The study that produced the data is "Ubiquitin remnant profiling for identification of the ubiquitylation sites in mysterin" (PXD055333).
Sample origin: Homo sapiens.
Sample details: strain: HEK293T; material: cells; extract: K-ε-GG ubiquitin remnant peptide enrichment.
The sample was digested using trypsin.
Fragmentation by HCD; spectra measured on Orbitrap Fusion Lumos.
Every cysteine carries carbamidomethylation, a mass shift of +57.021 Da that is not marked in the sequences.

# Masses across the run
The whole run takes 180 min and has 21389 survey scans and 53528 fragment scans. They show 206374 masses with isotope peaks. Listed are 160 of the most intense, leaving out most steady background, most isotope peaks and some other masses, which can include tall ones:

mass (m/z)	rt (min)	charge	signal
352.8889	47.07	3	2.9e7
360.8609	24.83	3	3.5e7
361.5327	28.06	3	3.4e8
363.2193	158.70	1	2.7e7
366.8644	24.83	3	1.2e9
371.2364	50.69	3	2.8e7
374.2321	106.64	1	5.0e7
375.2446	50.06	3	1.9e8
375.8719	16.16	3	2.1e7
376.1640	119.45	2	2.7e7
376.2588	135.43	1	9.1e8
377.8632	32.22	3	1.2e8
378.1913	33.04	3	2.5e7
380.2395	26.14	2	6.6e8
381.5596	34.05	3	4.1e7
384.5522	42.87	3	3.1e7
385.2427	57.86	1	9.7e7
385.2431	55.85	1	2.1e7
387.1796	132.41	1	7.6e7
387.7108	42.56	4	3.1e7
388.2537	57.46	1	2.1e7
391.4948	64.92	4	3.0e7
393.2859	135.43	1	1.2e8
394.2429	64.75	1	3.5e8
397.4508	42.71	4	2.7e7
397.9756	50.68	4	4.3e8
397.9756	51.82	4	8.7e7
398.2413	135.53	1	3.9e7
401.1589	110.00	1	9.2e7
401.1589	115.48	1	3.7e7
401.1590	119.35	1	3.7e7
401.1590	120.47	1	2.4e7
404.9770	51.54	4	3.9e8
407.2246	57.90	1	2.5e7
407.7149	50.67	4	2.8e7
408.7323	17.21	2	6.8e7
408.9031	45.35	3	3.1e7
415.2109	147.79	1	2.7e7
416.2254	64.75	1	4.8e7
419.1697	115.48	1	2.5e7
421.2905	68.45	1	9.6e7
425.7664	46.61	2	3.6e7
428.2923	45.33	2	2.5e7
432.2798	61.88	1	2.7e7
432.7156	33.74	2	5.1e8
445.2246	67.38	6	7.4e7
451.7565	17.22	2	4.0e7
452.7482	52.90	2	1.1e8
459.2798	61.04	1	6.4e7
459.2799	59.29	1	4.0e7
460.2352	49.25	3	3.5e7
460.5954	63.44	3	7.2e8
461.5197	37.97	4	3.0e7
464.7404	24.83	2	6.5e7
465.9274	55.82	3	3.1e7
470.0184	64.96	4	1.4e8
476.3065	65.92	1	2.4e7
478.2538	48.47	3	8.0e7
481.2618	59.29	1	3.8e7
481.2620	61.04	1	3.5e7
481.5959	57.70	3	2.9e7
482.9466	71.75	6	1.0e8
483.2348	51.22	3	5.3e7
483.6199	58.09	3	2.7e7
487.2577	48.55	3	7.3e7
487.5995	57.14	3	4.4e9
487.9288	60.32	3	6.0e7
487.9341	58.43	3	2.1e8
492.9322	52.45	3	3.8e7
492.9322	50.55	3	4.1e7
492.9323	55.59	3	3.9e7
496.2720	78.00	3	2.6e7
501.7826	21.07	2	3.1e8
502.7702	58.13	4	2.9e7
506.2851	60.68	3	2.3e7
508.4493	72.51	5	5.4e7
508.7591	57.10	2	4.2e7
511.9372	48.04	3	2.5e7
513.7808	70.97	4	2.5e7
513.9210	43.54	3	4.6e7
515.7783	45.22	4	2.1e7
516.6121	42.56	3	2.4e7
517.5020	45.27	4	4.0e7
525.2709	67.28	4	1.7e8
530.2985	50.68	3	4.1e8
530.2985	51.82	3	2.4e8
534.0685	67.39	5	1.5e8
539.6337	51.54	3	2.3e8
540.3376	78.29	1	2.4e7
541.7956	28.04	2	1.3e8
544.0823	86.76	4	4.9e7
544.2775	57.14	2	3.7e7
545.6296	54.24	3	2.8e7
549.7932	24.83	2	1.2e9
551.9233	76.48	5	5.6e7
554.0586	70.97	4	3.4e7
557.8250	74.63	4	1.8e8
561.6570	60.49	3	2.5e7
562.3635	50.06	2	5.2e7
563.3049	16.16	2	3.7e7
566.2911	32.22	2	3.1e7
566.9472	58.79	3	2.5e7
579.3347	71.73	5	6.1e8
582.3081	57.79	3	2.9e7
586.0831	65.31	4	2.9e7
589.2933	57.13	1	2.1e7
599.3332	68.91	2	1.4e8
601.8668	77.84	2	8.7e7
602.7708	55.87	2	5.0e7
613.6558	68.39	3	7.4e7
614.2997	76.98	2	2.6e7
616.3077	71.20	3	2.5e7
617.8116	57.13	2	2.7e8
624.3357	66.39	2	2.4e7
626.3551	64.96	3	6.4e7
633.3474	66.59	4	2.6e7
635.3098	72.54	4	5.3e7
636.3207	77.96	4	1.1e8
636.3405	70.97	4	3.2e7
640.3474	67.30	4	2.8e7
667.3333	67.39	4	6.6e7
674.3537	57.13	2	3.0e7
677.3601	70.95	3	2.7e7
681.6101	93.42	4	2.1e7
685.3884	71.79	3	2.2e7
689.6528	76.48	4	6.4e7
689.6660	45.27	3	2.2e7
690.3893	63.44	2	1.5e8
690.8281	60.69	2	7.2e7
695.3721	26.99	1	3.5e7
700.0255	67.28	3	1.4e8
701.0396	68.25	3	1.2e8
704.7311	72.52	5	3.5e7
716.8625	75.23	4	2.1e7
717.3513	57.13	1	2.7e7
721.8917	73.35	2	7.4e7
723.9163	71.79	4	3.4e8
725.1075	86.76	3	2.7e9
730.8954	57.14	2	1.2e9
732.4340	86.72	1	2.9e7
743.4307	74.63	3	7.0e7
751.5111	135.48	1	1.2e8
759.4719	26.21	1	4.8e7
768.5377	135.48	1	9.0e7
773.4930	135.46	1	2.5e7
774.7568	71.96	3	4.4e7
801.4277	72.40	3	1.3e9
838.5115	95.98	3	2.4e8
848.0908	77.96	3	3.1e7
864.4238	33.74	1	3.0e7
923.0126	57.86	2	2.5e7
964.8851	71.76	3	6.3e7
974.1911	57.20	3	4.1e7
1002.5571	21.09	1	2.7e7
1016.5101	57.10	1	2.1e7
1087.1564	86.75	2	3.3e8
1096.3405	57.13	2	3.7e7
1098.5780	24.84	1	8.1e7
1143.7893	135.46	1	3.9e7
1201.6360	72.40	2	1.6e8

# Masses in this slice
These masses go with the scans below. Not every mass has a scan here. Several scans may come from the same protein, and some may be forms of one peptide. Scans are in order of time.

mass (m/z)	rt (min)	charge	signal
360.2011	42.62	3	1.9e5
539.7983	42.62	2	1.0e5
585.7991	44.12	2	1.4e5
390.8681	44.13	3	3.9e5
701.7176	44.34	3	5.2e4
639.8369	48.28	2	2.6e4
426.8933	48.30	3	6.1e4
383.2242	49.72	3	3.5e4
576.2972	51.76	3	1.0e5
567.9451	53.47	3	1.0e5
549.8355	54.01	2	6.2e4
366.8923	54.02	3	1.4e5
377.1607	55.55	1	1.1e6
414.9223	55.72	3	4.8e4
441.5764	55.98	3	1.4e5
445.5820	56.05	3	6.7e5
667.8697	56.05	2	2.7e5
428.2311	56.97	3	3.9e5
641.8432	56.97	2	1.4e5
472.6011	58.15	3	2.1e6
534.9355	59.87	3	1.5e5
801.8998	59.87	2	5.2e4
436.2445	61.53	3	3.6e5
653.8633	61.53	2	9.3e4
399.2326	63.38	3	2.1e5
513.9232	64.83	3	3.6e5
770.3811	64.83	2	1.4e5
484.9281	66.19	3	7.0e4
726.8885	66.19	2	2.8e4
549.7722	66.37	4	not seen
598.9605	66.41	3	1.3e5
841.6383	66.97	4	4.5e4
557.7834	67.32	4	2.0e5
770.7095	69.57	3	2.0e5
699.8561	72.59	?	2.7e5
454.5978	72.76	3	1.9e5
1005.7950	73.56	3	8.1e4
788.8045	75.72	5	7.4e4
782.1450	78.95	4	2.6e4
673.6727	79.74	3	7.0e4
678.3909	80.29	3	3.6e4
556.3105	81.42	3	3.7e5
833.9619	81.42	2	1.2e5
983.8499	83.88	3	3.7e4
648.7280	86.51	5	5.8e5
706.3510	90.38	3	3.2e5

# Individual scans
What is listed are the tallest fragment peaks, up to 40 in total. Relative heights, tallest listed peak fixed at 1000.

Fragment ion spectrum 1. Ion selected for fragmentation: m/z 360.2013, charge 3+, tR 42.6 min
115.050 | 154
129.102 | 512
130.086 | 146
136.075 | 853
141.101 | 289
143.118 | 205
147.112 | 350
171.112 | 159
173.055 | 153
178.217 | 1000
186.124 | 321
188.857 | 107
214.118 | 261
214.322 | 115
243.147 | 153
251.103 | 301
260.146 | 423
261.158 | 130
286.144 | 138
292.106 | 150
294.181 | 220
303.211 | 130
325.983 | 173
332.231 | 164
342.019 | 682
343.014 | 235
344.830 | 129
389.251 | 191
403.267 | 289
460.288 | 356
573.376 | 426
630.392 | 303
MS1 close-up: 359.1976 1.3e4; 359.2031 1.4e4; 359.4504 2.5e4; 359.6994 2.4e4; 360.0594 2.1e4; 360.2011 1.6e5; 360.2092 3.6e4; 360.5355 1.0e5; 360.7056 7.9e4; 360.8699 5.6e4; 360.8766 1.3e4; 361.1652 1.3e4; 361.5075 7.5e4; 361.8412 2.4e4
Best hit: LGDYGLAK[GG]K
Confidence: firm, 99%
Competing matches: -
Assignments: 147.112: y1 | 389.251: y2 | 460.288: y3 | 573.376: y4 | 630.392: y5 | 171.112: b2 | 286.144: b3 | 129.102: y1-H2O | 130.086: y1-NH3 | 143.118: a2 | 136.075: imm. Y

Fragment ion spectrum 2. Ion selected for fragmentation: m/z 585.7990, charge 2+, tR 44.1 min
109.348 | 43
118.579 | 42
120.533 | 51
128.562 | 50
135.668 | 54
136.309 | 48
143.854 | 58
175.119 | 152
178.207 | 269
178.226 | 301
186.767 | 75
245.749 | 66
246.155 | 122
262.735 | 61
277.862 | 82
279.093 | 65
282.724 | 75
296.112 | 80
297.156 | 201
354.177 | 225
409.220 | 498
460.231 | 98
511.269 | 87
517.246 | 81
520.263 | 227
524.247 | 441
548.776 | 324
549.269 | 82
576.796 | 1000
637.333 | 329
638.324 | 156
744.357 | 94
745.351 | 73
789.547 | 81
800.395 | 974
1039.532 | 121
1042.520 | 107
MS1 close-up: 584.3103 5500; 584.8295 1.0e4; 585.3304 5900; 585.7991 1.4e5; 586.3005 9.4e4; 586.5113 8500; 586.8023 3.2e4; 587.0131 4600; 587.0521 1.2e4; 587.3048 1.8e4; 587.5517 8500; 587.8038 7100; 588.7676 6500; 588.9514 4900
Best hit: QK[GG]YLDYAR
Confidence: firm, 99%
Competing matches: -
Assignments: 175.119: y1 | 246.155: y2 | 409.220: y3 | 524.247: y4 | 637.333: y5 | 800.395: y6 | 354.177: b2-NH3 | 517.246: b3-NH3 | 745.351: b5-NH3 | 576.796: precursor-H2O++

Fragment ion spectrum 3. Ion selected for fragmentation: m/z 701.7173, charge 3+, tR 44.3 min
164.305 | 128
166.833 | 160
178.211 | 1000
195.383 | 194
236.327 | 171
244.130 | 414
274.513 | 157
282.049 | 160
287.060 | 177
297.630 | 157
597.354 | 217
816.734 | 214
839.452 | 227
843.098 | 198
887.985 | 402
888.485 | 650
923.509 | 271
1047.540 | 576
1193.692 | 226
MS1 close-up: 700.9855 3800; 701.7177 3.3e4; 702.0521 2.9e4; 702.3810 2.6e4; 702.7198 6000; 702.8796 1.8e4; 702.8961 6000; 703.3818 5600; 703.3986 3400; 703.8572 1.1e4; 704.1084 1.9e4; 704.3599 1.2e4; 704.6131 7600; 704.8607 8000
Best hit: KEAPPMEK[GG]PEVVKTHLR
Confidence: speculative, 30%
Competing matches: KEAPPMEKPEVVK[GG]THLR (speculative, 25%); none of these (tentative, 45%)
Same sequence; the site is what is uncertain.
Assignments, assuming the first: 839.452: y13++ | 887.985: y14++ | 923.509: y15++ | 888.485: y14++ isotope

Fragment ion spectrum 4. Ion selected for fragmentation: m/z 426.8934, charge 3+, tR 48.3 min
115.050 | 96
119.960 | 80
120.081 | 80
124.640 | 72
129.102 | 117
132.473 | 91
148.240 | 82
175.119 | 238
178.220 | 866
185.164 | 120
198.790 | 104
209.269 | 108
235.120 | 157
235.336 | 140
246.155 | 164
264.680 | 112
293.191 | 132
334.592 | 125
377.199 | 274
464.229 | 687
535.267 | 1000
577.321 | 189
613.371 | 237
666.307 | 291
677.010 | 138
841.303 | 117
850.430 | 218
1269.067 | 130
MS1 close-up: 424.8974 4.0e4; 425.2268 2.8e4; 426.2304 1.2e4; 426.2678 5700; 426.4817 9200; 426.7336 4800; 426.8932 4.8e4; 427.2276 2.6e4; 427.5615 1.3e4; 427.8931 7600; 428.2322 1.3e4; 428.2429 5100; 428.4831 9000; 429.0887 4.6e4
Best hit: VSK[GG]ALMASMAR
Confidence: firm, 99%
Competing matches: -
Assignments: 175.119: y1 | 246.155: y2 | 377.199: y3 | 464.229: y4 | 535.267: y5 | 666.307: y6 | 850.430: y8 | 613.371: b5

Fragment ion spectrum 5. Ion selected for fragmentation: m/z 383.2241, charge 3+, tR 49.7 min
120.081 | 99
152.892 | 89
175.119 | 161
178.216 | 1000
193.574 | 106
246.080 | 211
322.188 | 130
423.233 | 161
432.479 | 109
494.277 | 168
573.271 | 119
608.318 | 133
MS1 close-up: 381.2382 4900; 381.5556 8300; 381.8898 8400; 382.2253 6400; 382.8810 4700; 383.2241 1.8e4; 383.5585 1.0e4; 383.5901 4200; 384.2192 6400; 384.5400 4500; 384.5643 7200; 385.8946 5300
Best hit: LK[GG]ALNATFR
Confidence: firm, 99%
Competing matches: -
Assignments: 175.119: y1 | 322.188: y2 | 423.233: y3 | 494.277: y4 | 608.318: y5 | 120.081: imm. F

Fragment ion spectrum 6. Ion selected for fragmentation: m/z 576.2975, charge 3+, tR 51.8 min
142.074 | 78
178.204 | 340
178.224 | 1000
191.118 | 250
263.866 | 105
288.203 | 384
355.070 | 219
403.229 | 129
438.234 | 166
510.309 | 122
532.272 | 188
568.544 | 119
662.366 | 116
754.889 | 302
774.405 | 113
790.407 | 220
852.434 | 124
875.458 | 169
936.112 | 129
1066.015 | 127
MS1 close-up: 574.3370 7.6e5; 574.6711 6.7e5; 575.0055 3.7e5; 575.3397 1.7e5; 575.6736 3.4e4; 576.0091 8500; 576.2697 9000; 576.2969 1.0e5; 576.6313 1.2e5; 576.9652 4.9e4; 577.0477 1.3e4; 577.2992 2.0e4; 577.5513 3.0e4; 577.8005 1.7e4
Best hit: FAGDKGYLTK[GG]EDLR
Confidence: firm, 99%
Competing matches: -
Assignments: 288.203: y2 | 403.229: y3 | 532.272: y4 | 774.405: y5 | 875.458: y6 | 438.234: y6++ | 754.889: y12++ | 790.407: y13++ | 191.118: a2

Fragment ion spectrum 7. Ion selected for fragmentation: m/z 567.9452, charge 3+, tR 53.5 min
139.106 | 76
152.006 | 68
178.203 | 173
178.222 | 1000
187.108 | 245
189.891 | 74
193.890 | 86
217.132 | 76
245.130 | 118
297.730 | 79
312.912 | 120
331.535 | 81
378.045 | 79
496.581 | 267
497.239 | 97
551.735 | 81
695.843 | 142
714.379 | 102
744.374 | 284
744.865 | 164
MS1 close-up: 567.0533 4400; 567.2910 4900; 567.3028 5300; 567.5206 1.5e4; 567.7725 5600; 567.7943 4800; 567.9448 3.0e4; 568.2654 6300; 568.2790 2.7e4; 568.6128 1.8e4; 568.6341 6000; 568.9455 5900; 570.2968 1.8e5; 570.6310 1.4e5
Best hit: DVPFQVKCVACHK[GG]
Confidence: speculative, 30%
Competing matches: DVPFQVK[GG]CVACHK (speculative, 30%); none of these (tentative, 40%)
Same sequence; the site is what is uncertain.
Assignments, assuming the first: 695.843: y10++ | 744.374: y11++ | 496.581: y11+++ | 187.108: a2

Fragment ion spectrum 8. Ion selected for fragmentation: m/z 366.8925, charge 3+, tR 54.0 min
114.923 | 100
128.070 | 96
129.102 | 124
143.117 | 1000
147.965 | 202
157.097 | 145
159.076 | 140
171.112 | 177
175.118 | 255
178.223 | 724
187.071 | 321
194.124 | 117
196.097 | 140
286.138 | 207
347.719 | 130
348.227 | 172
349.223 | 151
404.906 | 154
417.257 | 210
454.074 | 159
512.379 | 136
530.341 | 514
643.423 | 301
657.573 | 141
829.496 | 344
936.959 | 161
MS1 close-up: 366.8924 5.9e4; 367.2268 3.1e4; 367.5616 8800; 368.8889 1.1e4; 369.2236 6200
Best hit: GLVGEIIK[GG]R
Confidence: firm, 99%
Competing matches: -
Assignments: 175.118: y1 | 417.257: y2 | 530.341: y3 | 643.423: y4 | 829.496: y6 | 171.112: b2 | 143.117: a2 | 129.102: int(VG-CO) | 157.097: int(VG) | 159.076: int(GE-CO) | 187.071: int(GE) | 286.138: int(VGE)

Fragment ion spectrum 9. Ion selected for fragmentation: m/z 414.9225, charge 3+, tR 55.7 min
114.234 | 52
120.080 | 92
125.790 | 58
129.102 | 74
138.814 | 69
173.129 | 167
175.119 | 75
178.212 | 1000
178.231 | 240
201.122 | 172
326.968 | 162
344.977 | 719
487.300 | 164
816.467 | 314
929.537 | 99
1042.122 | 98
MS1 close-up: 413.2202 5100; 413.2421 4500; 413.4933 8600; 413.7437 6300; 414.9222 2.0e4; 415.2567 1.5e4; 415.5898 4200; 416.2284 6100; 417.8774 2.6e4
Best hit: ISLISK[GG]AQIR
Confidence: good, 95%
Competing matches: -
Assignments: 175.119: y1 | 487.300: y4 | 816.467: y6 | 929.537: y7 | 201.122: b2 | 173.129: a2

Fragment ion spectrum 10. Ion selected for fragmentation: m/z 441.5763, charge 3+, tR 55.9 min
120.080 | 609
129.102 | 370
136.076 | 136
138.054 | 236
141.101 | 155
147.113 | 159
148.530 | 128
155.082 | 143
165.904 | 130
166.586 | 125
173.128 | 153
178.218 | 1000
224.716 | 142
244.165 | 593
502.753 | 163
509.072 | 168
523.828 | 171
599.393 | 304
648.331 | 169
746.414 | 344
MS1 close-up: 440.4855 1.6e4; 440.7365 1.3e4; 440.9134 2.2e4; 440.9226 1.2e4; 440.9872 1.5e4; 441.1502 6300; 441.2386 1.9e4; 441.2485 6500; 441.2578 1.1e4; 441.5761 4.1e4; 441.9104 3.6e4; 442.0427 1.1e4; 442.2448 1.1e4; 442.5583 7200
Best hit: AM[Oxidation]LSTGFK[GG]IPK
Confidence: good, 90%
Competing matches: -
Assignments: 147.113: y1 | 244.165: y2 | 599.393: y4 | 129.102: y1-H2O | 155.082: b2-CH4SO | 120.080: imm. F

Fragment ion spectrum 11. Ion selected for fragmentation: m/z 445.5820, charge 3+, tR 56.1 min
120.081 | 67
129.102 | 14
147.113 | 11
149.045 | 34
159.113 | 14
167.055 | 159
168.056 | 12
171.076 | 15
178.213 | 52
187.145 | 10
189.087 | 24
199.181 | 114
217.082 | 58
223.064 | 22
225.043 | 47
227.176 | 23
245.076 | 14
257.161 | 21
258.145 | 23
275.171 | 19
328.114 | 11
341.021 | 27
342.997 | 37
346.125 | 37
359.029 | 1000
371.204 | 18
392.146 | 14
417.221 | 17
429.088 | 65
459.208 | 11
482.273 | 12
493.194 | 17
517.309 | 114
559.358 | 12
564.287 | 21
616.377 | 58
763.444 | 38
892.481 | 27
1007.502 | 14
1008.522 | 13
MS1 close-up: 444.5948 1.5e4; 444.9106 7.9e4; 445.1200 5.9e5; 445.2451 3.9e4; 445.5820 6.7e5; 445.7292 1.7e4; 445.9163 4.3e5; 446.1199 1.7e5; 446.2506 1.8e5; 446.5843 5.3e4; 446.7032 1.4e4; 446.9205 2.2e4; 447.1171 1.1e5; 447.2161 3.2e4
Best hit: LITDEFVK[GG]QK
Confidence: firm, 99%
Competing matches: -
Assignments: 147.113: y1 | 275.171: y2 | 517.309: y3 | 616.377: y4 | 763.444: y5 | 892.481: y6 | 1007.502: y7 | 227.176: b2 | 129.102: y1-H2O | 257.161: y2-H2O | 258.145: y2-NH3 | 199.181: a2 | 328.114: int(TDE-H2O) | 346.125: int(TDE) | 392.146: int(DEF) | 459.208: int(ITDE) | 493.194: int(TDEF) | 120.081: imm. F

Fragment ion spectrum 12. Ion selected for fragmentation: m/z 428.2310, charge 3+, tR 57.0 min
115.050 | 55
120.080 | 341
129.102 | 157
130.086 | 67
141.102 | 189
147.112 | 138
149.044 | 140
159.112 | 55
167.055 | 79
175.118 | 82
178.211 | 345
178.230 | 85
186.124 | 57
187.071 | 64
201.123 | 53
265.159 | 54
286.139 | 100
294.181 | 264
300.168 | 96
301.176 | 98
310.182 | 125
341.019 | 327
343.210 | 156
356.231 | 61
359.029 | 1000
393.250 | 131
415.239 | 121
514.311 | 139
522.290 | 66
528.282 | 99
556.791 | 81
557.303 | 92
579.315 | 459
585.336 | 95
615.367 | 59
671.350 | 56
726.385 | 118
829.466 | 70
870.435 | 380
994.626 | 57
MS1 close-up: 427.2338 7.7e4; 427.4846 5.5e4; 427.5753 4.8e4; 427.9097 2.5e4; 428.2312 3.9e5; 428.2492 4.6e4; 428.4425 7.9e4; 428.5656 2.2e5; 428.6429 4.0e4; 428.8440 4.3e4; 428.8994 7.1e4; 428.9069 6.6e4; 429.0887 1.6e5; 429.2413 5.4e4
Best hit: IGK[GG]GSFGEVFK
Confidence: firm, 99%
Competing matches: -
Assignments: 147.112: y1 | 294.181: y2 | 393.250: y3 | 522.290: y4 | 579.315: y5 | 726.385: y6 | 870.435: y8 | 556.791: y9++ | 557.303: b5 | 129.102: y1-H2O | 130.086: y1-NH3 | 286.139: int(GEV) | 120.080: imm. F

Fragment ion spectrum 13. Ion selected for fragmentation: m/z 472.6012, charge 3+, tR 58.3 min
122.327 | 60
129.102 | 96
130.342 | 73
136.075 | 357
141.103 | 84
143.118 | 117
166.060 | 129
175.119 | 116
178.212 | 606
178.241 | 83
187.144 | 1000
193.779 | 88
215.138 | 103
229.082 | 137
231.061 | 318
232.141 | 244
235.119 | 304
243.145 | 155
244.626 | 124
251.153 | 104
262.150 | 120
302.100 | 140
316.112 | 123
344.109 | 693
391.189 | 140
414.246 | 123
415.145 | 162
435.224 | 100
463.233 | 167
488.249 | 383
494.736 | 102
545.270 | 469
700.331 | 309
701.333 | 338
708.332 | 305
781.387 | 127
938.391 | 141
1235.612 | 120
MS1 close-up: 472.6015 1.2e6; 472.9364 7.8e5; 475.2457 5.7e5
Best hit: no peptide assigned

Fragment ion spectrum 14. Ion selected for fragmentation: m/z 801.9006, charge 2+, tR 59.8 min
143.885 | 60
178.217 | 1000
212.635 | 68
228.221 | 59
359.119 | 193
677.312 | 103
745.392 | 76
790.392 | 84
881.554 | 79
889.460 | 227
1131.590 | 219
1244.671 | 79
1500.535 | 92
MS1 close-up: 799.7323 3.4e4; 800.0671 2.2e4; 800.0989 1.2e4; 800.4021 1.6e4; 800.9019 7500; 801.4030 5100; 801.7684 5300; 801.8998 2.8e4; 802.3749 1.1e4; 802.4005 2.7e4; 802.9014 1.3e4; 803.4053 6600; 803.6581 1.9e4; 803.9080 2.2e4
Best hit: DDQLK[GG]VIECNVR
Confidence: good, 90%
Competing matches: -
Assignments: 677.312: y5 | 790.392: y6 | 889.460: y7 | 1131.590: y8 | 1244.671: y9 | 359.119: b3

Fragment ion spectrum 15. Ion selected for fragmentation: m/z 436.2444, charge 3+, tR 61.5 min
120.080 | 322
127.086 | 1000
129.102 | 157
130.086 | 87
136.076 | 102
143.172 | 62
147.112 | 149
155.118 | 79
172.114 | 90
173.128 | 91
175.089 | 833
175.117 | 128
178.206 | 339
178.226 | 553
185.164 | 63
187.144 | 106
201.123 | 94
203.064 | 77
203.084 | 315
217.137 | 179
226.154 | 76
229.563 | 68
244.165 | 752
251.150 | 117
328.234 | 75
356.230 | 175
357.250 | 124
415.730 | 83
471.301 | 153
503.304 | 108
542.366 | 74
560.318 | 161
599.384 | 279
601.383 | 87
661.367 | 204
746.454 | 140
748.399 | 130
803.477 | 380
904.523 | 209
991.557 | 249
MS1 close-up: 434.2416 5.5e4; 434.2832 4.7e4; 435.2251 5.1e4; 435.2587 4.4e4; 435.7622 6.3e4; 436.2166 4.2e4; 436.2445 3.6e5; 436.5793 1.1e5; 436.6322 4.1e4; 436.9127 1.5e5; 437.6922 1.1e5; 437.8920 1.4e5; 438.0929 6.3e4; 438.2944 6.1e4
Against scan 10, the neutral mass is about 16.00 Da lighter. Shared peaks include scan 10's y1, y2 and y4.
Best hit: AMLSTGFK[GG]IPK
Confidence: firm, 99%
Competing matches: -
Assignments: 147.112: y1 | 244.165: y2 | 357.250: y3 | 599.384: y4 | 746.454: y5 | 803.477: y6 | 904.523: y7 | 991.557: y8 | 203.084: b2 | 129.102: y1-H2O | 130.086: y1-NH3 | 226.154: y2-H2O | 175.089: a2 | 173.128: int(LS-CO) | 201.123: int(LS) | 328.234: int(K[GG]I-CO) | 356.230: int(K[GG]I) | 560.318: int(GFK[GG]I) | 120.080: imm. F

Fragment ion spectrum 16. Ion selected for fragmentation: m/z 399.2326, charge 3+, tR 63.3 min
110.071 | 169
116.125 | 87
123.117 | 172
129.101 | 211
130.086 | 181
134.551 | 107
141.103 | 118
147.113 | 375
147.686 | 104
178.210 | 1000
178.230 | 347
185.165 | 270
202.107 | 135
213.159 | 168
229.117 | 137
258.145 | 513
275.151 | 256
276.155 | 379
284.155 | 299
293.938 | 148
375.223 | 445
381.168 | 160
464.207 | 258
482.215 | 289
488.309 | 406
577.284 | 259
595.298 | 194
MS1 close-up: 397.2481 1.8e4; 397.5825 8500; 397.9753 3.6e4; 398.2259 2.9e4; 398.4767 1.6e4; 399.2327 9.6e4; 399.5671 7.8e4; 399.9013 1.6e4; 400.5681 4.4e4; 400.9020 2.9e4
Best hit: GWHTILIVEK
Confidence: firm, 99%
Competing matches: -
Assignments: 147.113: y1 | 276.155: y2 | 375.223: y3 | 488.309: y4 | 381.168: b3 | 482.215: b4 | 595.298: b5 | 129.101: y1-H2O | 130.086: y1-NH3 | 258.145: y2-H2O | 464.207: b4-H2O | 577.284: b5-H2O | 185.165: int(IV-CO) | 213.159: int(IV) | 229.117: int(VE) | 110.071: imm. H

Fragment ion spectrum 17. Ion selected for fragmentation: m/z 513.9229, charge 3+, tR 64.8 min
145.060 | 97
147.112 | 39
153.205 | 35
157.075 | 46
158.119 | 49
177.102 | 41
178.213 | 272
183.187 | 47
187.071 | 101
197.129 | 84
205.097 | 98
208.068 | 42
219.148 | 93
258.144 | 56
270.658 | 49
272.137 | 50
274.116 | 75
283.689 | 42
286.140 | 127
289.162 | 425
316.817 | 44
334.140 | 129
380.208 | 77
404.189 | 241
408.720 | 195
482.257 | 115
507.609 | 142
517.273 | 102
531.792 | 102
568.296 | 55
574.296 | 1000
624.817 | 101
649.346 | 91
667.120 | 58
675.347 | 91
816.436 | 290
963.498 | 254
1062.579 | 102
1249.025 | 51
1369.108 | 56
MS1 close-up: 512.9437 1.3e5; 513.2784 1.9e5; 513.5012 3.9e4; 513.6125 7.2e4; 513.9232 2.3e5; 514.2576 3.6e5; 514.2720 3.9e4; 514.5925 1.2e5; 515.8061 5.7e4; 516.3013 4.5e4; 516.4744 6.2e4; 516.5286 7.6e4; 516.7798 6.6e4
Best hit: GSFGEVFK[GG]GIDNR
Confidence: firm, 99%
Competing matches: -
Assignments: 289.162: y2 | 404.189: y3 | 517.273: y4 | 574.296: y5 | 816.436: y6 | 408.720: y6++ | 963.498: y7 | 482.257: y7++ | 1062.579: y8 | 531.792: y8++ | 624.817: y10++ | 145.060: b2 | 272.137: y2-NH3 | 274.116: b3-H2O | 177.102: int(FG-CO) | 187.071: int(GE) | 205.097: int(FG) | 286.140: int(GEV) | 334.140: int(FGE)

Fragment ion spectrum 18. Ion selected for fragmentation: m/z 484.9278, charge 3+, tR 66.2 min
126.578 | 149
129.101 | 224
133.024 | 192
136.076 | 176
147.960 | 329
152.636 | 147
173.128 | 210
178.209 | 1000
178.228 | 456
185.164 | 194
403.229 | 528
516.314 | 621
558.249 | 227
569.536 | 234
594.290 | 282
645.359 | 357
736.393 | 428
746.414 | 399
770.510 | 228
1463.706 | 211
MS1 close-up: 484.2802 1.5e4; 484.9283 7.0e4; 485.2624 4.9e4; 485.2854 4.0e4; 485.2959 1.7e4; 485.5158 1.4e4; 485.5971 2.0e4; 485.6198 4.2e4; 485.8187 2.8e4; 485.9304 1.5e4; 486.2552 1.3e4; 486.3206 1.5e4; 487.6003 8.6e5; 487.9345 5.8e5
Best hit: K[GG]TSYLTELIDR
Confidence: firm, 99%
Competing matches: -
Assignments: 403.229: y3 | 516.314: y4 | 645.359: y5 | 746.414: y6 | 594.290: b4 | 136.076: imm. Y

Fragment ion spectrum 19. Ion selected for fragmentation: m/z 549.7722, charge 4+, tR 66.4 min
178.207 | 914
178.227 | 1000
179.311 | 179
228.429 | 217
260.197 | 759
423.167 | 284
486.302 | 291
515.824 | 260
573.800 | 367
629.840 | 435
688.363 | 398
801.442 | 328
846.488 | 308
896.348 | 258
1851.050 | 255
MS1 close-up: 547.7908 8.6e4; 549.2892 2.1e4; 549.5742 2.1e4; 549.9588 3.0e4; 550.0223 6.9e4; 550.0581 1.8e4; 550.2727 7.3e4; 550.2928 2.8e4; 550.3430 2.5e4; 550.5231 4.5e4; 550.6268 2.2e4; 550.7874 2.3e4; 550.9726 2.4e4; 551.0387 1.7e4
Best hit: FM[Oxidation]QASEDLLK[GG]EHYVDLK
Confidence: tentative, 60%
Competing matches: none of these (tentative, 40%)
Assignments: 260.197: y2 | 629.840: y9++ | 423.167: b3

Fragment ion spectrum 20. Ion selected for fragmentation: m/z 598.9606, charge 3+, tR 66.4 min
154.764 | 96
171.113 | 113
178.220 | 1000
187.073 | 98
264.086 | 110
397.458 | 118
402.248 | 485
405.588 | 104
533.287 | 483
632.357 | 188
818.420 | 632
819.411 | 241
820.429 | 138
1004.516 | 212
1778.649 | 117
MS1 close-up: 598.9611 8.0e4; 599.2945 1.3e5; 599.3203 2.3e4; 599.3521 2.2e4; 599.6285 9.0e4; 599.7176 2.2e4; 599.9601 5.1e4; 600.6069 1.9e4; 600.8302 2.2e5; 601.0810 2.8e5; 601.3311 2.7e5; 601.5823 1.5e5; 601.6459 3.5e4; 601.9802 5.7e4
Best hit: IGSCMK[GG]SVGEVMGIGR
Confidence: good, 90%
Competing matches: -
Assignments: 402.248: y4 | 533.287: y5 | 632.357: y6 | 818.420: y8 | 1004.516: y10 | 171.113: b2 | 187.073: int(GE)

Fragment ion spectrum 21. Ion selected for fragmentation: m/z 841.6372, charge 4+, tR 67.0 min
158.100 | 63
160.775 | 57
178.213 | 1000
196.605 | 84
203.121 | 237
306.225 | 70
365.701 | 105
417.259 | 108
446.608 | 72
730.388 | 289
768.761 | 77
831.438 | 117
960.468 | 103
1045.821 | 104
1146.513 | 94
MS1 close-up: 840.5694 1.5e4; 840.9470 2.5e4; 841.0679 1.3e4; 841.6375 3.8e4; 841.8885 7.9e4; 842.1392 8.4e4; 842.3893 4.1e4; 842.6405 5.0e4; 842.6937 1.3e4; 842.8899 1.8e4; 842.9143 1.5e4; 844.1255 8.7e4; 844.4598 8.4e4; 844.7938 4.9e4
Best hit: MVDENCVGFDHTVKPVSDMELETPTDK[GG]R
Confidence: tentative, 60%
Competing matches: none of these (tentative, 40%)
Assignments: 417.259: y2 | 730.388: y5 | 365.701: y5++ | 831.438: y6 | 960.468: y7 | 203.121: a2

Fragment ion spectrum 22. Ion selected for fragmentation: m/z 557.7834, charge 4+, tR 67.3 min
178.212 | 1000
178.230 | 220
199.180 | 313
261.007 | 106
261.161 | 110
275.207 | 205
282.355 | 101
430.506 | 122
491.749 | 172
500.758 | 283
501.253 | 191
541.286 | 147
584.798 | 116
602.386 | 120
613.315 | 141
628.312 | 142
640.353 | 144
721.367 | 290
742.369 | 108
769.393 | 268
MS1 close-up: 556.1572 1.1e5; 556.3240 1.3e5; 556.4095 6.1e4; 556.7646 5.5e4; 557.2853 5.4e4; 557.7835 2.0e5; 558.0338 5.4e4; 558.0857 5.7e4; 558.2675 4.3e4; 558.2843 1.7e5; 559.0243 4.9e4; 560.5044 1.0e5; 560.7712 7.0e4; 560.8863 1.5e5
Best hit: FLESNPVMIDAK[GG]EVSAAHR
Confidence: good, 90%
Competing matches: -
Assignments: 541.286: y5 | 640.353: y6 | 769.393: y7 | 721.367: y12++ | 261.161: b2

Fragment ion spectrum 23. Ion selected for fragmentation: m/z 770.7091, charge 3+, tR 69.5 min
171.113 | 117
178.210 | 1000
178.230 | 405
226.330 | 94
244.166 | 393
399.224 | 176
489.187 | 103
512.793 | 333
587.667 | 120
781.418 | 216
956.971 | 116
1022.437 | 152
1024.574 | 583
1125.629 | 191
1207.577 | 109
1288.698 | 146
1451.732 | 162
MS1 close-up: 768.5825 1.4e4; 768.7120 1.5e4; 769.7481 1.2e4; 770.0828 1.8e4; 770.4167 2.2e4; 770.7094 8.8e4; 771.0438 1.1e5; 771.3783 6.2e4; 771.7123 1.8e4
Best hit: LGLDSEEDYYTPQK[GG]VDVPK
Confidence: good, 90%
Competing matches: -
Assignments: 244.166: y2 | 1024.574: y8 | 512.793: y8++ | 1125.629: y9 | 1288.698: y10 | 171.113: b2 | 399.224: b4 | 1022.437: b9 | 781.418: int(PQK[GG]VDV)

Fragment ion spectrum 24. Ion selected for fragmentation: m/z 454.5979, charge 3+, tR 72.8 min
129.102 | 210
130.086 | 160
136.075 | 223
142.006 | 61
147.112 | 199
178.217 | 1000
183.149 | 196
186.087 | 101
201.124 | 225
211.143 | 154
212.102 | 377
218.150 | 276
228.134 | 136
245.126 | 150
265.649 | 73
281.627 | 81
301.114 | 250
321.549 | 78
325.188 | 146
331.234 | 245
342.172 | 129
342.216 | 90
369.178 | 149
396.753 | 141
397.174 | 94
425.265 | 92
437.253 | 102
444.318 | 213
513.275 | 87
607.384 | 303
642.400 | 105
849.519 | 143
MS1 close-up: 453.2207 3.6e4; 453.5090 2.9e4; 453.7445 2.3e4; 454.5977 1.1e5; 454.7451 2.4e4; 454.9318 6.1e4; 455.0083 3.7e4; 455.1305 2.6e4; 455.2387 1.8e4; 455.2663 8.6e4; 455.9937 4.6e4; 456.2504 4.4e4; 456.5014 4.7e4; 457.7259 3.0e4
Best hit: ANDLVK[GG]YLLAK
Confidence: firm, 99%
Competing matches: -
Assignments: 147.112: y1 | 218.150: y2 | 331.234: y3 | 444.318: y4 | 607.384: y5 | 849.519: y6 | 425.265: y6++ | 186.087: b2 | 301.114: b3 | 129.102: y1-H2O | 130.086: y1-NH3 | 201.124: y2-NH3 | 397.174: b4-NH3 | 342.216: int(VK[GG]) | 136.075: imm. Y

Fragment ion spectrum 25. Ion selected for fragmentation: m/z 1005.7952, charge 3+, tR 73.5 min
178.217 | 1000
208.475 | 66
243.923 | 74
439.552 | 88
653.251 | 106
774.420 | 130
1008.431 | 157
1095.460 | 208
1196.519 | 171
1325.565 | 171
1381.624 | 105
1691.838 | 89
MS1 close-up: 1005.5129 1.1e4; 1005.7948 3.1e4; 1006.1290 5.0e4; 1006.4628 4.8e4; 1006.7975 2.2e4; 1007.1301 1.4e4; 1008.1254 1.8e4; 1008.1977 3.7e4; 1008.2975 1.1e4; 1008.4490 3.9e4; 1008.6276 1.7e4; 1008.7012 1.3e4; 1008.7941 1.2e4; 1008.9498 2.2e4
Best hit: TETSIK[GG]TEDDFPVIETSNQLTCGCR
Confidence: good, 90%
Competing matches: -
Assignments: 653.251: y5 | 1008.431: y8 | 1095.460: y9 | 1196.519: y10 | 1325.565: y11 | 1381.624: b11

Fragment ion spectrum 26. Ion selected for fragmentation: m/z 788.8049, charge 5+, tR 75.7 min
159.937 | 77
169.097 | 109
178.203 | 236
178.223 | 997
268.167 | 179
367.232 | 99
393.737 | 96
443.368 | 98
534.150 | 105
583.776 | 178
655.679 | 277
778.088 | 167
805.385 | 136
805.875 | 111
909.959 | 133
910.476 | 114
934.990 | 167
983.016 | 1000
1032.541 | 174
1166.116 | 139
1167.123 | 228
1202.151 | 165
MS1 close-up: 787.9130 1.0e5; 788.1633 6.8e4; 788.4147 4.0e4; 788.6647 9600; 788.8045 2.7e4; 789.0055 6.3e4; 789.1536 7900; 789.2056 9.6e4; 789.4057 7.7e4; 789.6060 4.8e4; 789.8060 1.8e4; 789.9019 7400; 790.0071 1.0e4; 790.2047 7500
Best hit: INNAHTIGCNAVSWAPAVVPGSLIDHPSGQK[GG]PNYIK
Confidence: tentative, 40%
Competing matches: INNAHTIGCNAVSWAPAVVPGSLIDHPSGQKPNYIK[GG] (speculative, 20%); none of these (tentative, 40%)
Same sequence; the site is what is uncertain.
Assignments, assuming the first: 983.016: y17++ | 655.679: y17+++ | 1032.541: y18++ | 1166.116: y21++ | 583.776: b11++ | 805.385: b15++ | 268.167: int(PAV) | 367.232: int(PAVV)

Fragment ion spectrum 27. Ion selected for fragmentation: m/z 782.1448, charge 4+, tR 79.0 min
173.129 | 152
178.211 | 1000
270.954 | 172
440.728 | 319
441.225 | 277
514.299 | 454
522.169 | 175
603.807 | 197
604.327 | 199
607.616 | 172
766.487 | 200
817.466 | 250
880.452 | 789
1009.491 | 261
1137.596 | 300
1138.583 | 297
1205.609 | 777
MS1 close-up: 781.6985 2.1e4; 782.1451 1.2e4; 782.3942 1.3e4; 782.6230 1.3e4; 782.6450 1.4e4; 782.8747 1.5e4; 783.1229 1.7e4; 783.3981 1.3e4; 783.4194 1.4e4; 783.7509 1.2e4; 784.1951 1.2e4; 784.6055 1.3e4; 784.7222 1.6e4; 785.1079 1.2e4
Best hit: no peptide assigned

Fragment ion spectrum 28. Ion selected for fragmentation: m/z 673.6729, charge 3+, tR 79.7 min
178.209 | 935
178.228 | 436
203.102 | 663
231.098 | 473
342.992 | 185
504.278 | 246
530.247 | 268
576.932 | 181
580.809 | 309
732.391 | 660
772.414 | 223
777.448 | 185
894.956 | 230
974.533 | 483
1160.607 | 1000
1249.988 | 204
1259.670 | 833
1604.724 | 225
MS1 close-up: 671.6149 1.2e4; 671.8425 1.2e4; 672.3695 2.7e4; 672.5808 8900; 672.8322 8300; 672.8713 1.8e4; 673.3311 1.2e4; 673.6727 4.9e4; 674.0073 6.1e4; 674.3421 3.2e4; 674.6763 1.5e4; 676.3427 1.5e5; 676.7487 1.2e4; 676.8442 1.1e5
Best hit: TEDDSLVVWK[GG]EVDLTR
Confidence: good, 90%
Competing matches: -
Assignments: 504.278: y4 | 732.391: y6 | 974.533: y7 | 1160.607: y8 | 580.809: y8++ | 1259.670: y9 | 894.956: y14++ | 231.098: b2 | 203.102: a2

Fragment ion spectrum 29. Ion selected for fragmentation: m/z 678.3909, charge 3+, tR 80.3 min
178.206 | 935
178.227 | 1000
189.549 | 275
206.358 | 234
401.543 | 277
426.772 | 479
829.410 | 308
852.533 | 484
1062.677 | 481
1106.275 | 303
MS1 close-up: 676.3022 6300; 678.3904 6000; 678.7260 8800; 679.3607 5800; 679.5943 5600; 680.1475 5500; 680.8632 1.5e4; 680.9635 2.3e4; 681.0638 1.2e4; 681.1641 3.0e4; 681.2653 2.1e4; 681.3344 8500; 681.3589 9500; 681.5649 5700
Best hit: SK[GG]IGCPLTPLPPVSIAIR
Confidence: tentative, 60%
Competing matches: none of these (tentative, 40%)
Assignments: 852.533: y8 | 426.772: y8++ | 1062.677: y10

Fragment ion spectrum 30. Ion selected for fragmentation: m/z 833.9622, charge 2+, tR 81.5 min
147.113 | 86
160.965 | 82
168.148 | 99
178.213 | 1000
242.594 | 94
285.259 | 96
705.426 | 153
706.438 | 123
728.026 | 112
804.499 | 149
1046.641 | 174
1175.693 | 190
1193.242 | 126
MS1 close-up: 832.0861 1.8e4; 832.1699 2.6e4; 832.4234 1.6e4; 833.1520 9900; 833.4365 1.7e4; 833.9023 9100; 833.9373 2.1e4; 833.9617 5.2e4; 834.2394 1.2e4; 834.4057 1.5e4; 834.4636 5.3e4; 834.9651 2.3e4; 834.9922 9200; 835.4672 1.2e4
Best hit: AGYSLEK[GG]VFGIQLK
Confidence: good, 90%
Competing matches: -
Assignments: 147.113: y1 | 705.426: y6 | 804.499: y7 | 1046.641: y8 | 1175.693: y9

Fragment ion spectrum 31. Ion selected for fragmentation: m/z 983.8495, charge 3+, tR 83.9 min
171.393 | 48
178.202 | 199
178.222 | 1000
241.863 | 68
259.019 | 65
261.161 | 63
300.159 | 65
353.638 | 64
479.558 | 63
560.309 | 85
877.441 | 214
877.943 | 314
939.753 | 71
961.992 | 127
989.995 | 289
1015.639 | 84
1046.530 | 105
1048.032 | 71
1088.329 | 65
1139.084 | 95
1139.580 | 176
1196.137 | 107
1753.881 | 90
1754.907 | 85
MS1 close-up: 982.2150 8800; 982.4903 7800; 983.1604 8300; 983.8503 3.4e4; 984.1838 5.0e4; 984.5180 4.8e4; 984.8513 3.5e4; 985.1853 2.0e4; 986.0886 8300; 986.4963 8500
Best hit: LFVEALGQIGPAPPLK[GG]VHVDCMTSQK
Confidence: tentative, 60%
Competing matches: none of these (tentative, 40%)
Assignments: 1753.881: y14 | 877.441: y14++ | 989.995: y17++ | 1046.530: y18++ | 1139.084: y20++ | 261.161: b2 | 560.309: b5 | 877.943: y14++ isotope | 1139.580: y20++ isotope

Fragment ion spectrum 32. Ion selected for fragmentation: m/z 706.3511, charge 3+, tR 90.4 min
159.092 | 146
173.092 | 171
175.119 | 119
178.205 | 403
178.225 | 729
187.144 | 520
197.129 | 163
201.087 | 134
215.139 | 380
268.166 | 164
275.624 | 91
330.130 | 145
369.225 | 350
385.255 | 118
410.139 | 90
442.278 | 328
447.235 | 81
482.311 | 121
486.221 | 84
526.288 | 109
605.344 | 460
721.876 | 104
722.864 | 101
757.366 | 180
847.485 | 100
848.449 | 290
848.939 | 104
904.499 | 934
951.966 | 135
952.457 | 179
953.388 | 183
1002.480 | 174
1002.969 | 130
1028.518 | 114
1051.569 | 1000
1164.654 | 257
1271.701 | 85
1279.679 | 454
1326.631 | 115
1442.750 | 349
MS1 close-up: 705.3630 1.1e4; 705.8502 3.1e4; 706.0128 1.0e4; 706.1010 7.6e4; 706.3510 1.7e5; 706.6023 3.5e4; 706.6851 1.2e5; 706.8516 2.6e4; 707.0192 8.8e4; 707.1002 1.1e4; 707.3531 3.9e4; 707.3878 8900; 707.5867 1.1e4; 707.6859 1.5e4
Best hit: ITAEEMYDIFGK[GG]YGPIR
Confidence: firm, 99%
Competing matches: -
Assignments: 175.119: y1 | 385.255: y3 | 442.278: y4 | 605.344: y5 | 847.485: y6 | 904.499: y7 | 1051.569: y8 | 526.288: y8++ | 1164.654: y9 | 1279.679: y10 | 1442.750: y11 | 721.876: y11++ | 951.966: y15++ | 1002.480: y16++ | 215.139: b2 | 953.388: b8 | 197.129: b2-H2O | 268.166: b3-H2O | 187.144: a2 | 173.092: int(TA) | 201.087: int(AE) | 330.130: int(AEE) | 410.139: int(MYD) | 447.235: int(FGK[GG])

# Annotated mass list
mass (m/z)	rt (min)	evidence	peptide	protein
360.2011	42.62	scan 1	LGDYGLAK[GG]K	NEK9
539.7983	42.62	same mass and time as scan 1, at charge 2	LGDYGLAK[GG]K	NEK9
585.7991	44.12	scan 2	QK[GG]YLDYAR	MAGED2
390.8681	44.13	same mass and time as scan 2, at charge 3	QK[GG]YLDYAR	MAGED2
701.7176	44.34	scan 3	KEAPPMEK[GG]PEVVKTHLR (only a guess)	RPS15, if the peptide is right
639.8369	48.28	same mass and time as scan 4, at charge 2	VSK[GG]ALMASMAR	MAGED2
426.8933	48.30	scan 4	VSK[GG]ALMASMAR	MAGED2
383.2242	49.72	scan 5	LK[GG]ALNATFR	SNX4
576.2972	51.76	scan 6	FAGDKGYLTK[GG]EDLR	S100A10
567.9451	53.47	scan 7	DVPFQVKCVACHK[GG] (only a guess)	ZNF451, if the peptide is right
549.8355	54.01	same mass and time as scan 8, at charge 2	GLVGEIIK[GG]R	NME2 (or a close relative)
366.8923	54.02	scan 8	GLVGEIIK[GG]R	NME2 (or a close relative)
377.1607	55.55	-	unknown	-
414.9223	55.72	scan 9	ISLISK[GG]AQIR	LSM14B
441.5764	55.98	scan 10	AM[Oxidation]LSTGFK[GG]IPK	CAD
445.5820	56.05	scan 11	LITDEFVK[GG]QK	MAGED2 (or a close relative)
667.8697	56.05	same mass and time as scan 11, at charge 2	LITDEFVK[GG]QK	MAGED2 (or a close relative)
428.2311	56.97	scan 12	IGK[GG]GSFGEVFK	STK26 (or a close relative)
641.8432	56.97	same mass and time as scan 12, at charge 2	IGK[GG]GSFGEVFK	STK26 (or a close relative)
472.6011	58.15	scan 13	unknown	-
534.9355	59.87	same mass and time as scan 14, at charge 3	DDQLK[GG]VIECNVR	CAD
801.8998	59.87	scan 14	DDQLK[GG]VIECNVR	CAD
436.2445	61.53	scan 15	AMLSTGFK[GG]IPK	CAD
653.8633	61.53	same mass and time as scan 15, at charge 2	AMLSTGFK[GG]IPK	CAD
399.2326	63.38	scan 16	GWHTILIVEK	NEK9
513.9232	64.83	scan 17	GSFGEVFK[GG]GIDNR	STK26 (or a close relative)
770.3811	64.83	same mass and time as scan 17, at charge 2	GSFGEVFK[GG]GIDNR	STK26 (or a close relative)
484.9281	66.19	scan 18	K[GG]TSYLTELIDR	STK26 (or a close relative)
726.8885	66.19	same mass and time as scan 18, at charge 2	K[GG]TSYLTELIDR	STK26 (or a close relative)
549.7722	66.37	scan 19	FM[Oxidation]QASEDLLK[GG]EHYVDLK (uncertain)	NME2 (or a close relative), if the peptide is right
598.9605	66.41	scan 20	IGSCMK[GG]SVGEVMGIGR	CAD
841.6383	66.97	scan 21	MVDENCVGFDHTVKPVSDMELETPTDK[GG]R (uncertain)	CAD, if the peptide is right
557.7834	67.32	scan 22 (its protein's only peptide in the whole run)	FLESNPVMIDAK[GG]EVSAAHR	DNMT3A (rests on one peptide)
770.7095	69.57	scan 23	LGLDSEEDYYTPQK[GG]VDVPK	NEK9
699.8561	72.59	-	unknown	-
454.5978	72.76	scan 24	ANDLVK[GG]YLLAK	MAGED2
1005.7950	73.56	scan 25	TETSIK[GG]TEDDFPVIETSNQLTCGCR	ZNF451
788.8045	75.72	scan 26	INNAHTIGCNAVSWAPAVVPGSLIDHPSGQK[GG]PNYIK (only a guess)	SEC13, if the peptide is right
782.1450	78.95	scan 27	unknown	-
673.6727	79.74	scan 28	TEDDSLVVWK[GG]EVDLTR	NEK9
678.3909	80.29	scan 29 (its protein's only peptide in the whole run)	SK[GG]IGCPLTPLPPVSIAIR (uncertain)	RAB3GAP1, if the peptide is right (rests on one peptide)
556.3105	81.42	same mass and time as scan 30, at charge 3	AGYSLEK[GG]VFGIQLK	MAGED2
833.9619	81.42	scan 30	AGYSLEK[GG]VFGIQLK	MAGED2
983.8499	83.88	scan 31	LFVEALGQIGPAPPLK[GG]VHVDCMTSQK (uncertain)	CAD, if the peptide is right
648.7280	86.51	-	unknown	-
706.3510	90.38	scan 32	ITAEEMYDIFGK[GG]YGPIR	SF3B6

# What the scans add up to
- Scans 1, 16, 23 and 28: 4 peptides of Serine/threonine-protein kinase Nek9 (NEK9, Q8TD19). These scans cover residues 72-87, 192-200, 512-530 and 717-726 of its 979 residues.
- Scans 2, 4, 11, 24 and 30: 5 peptides of Melanoma-associated antigen D2 (MAGED2, Q9UNF1). These scans cover residues 205-215, 283-293, 324-337 and 415-430 of its 606 residues. 1 of the peptides could also come from a close relative.
- Scans 10, 14, 15 and 20: 3 peptides of Multifunctional protein CAD (CAD, P27708). These scans cover residues 755-770, 1207-1218 and 1302-1312 of its 2225 residues. Scans 21 and 31 may belong here too.
- Scans 12, 17 and 18: 3 peptides of Serine/threonine-protein kinase 26 (STK26, Q9P289). These scans cover residues 30-45 and 280-290 of its 416 residues. Each could also come from a close relative.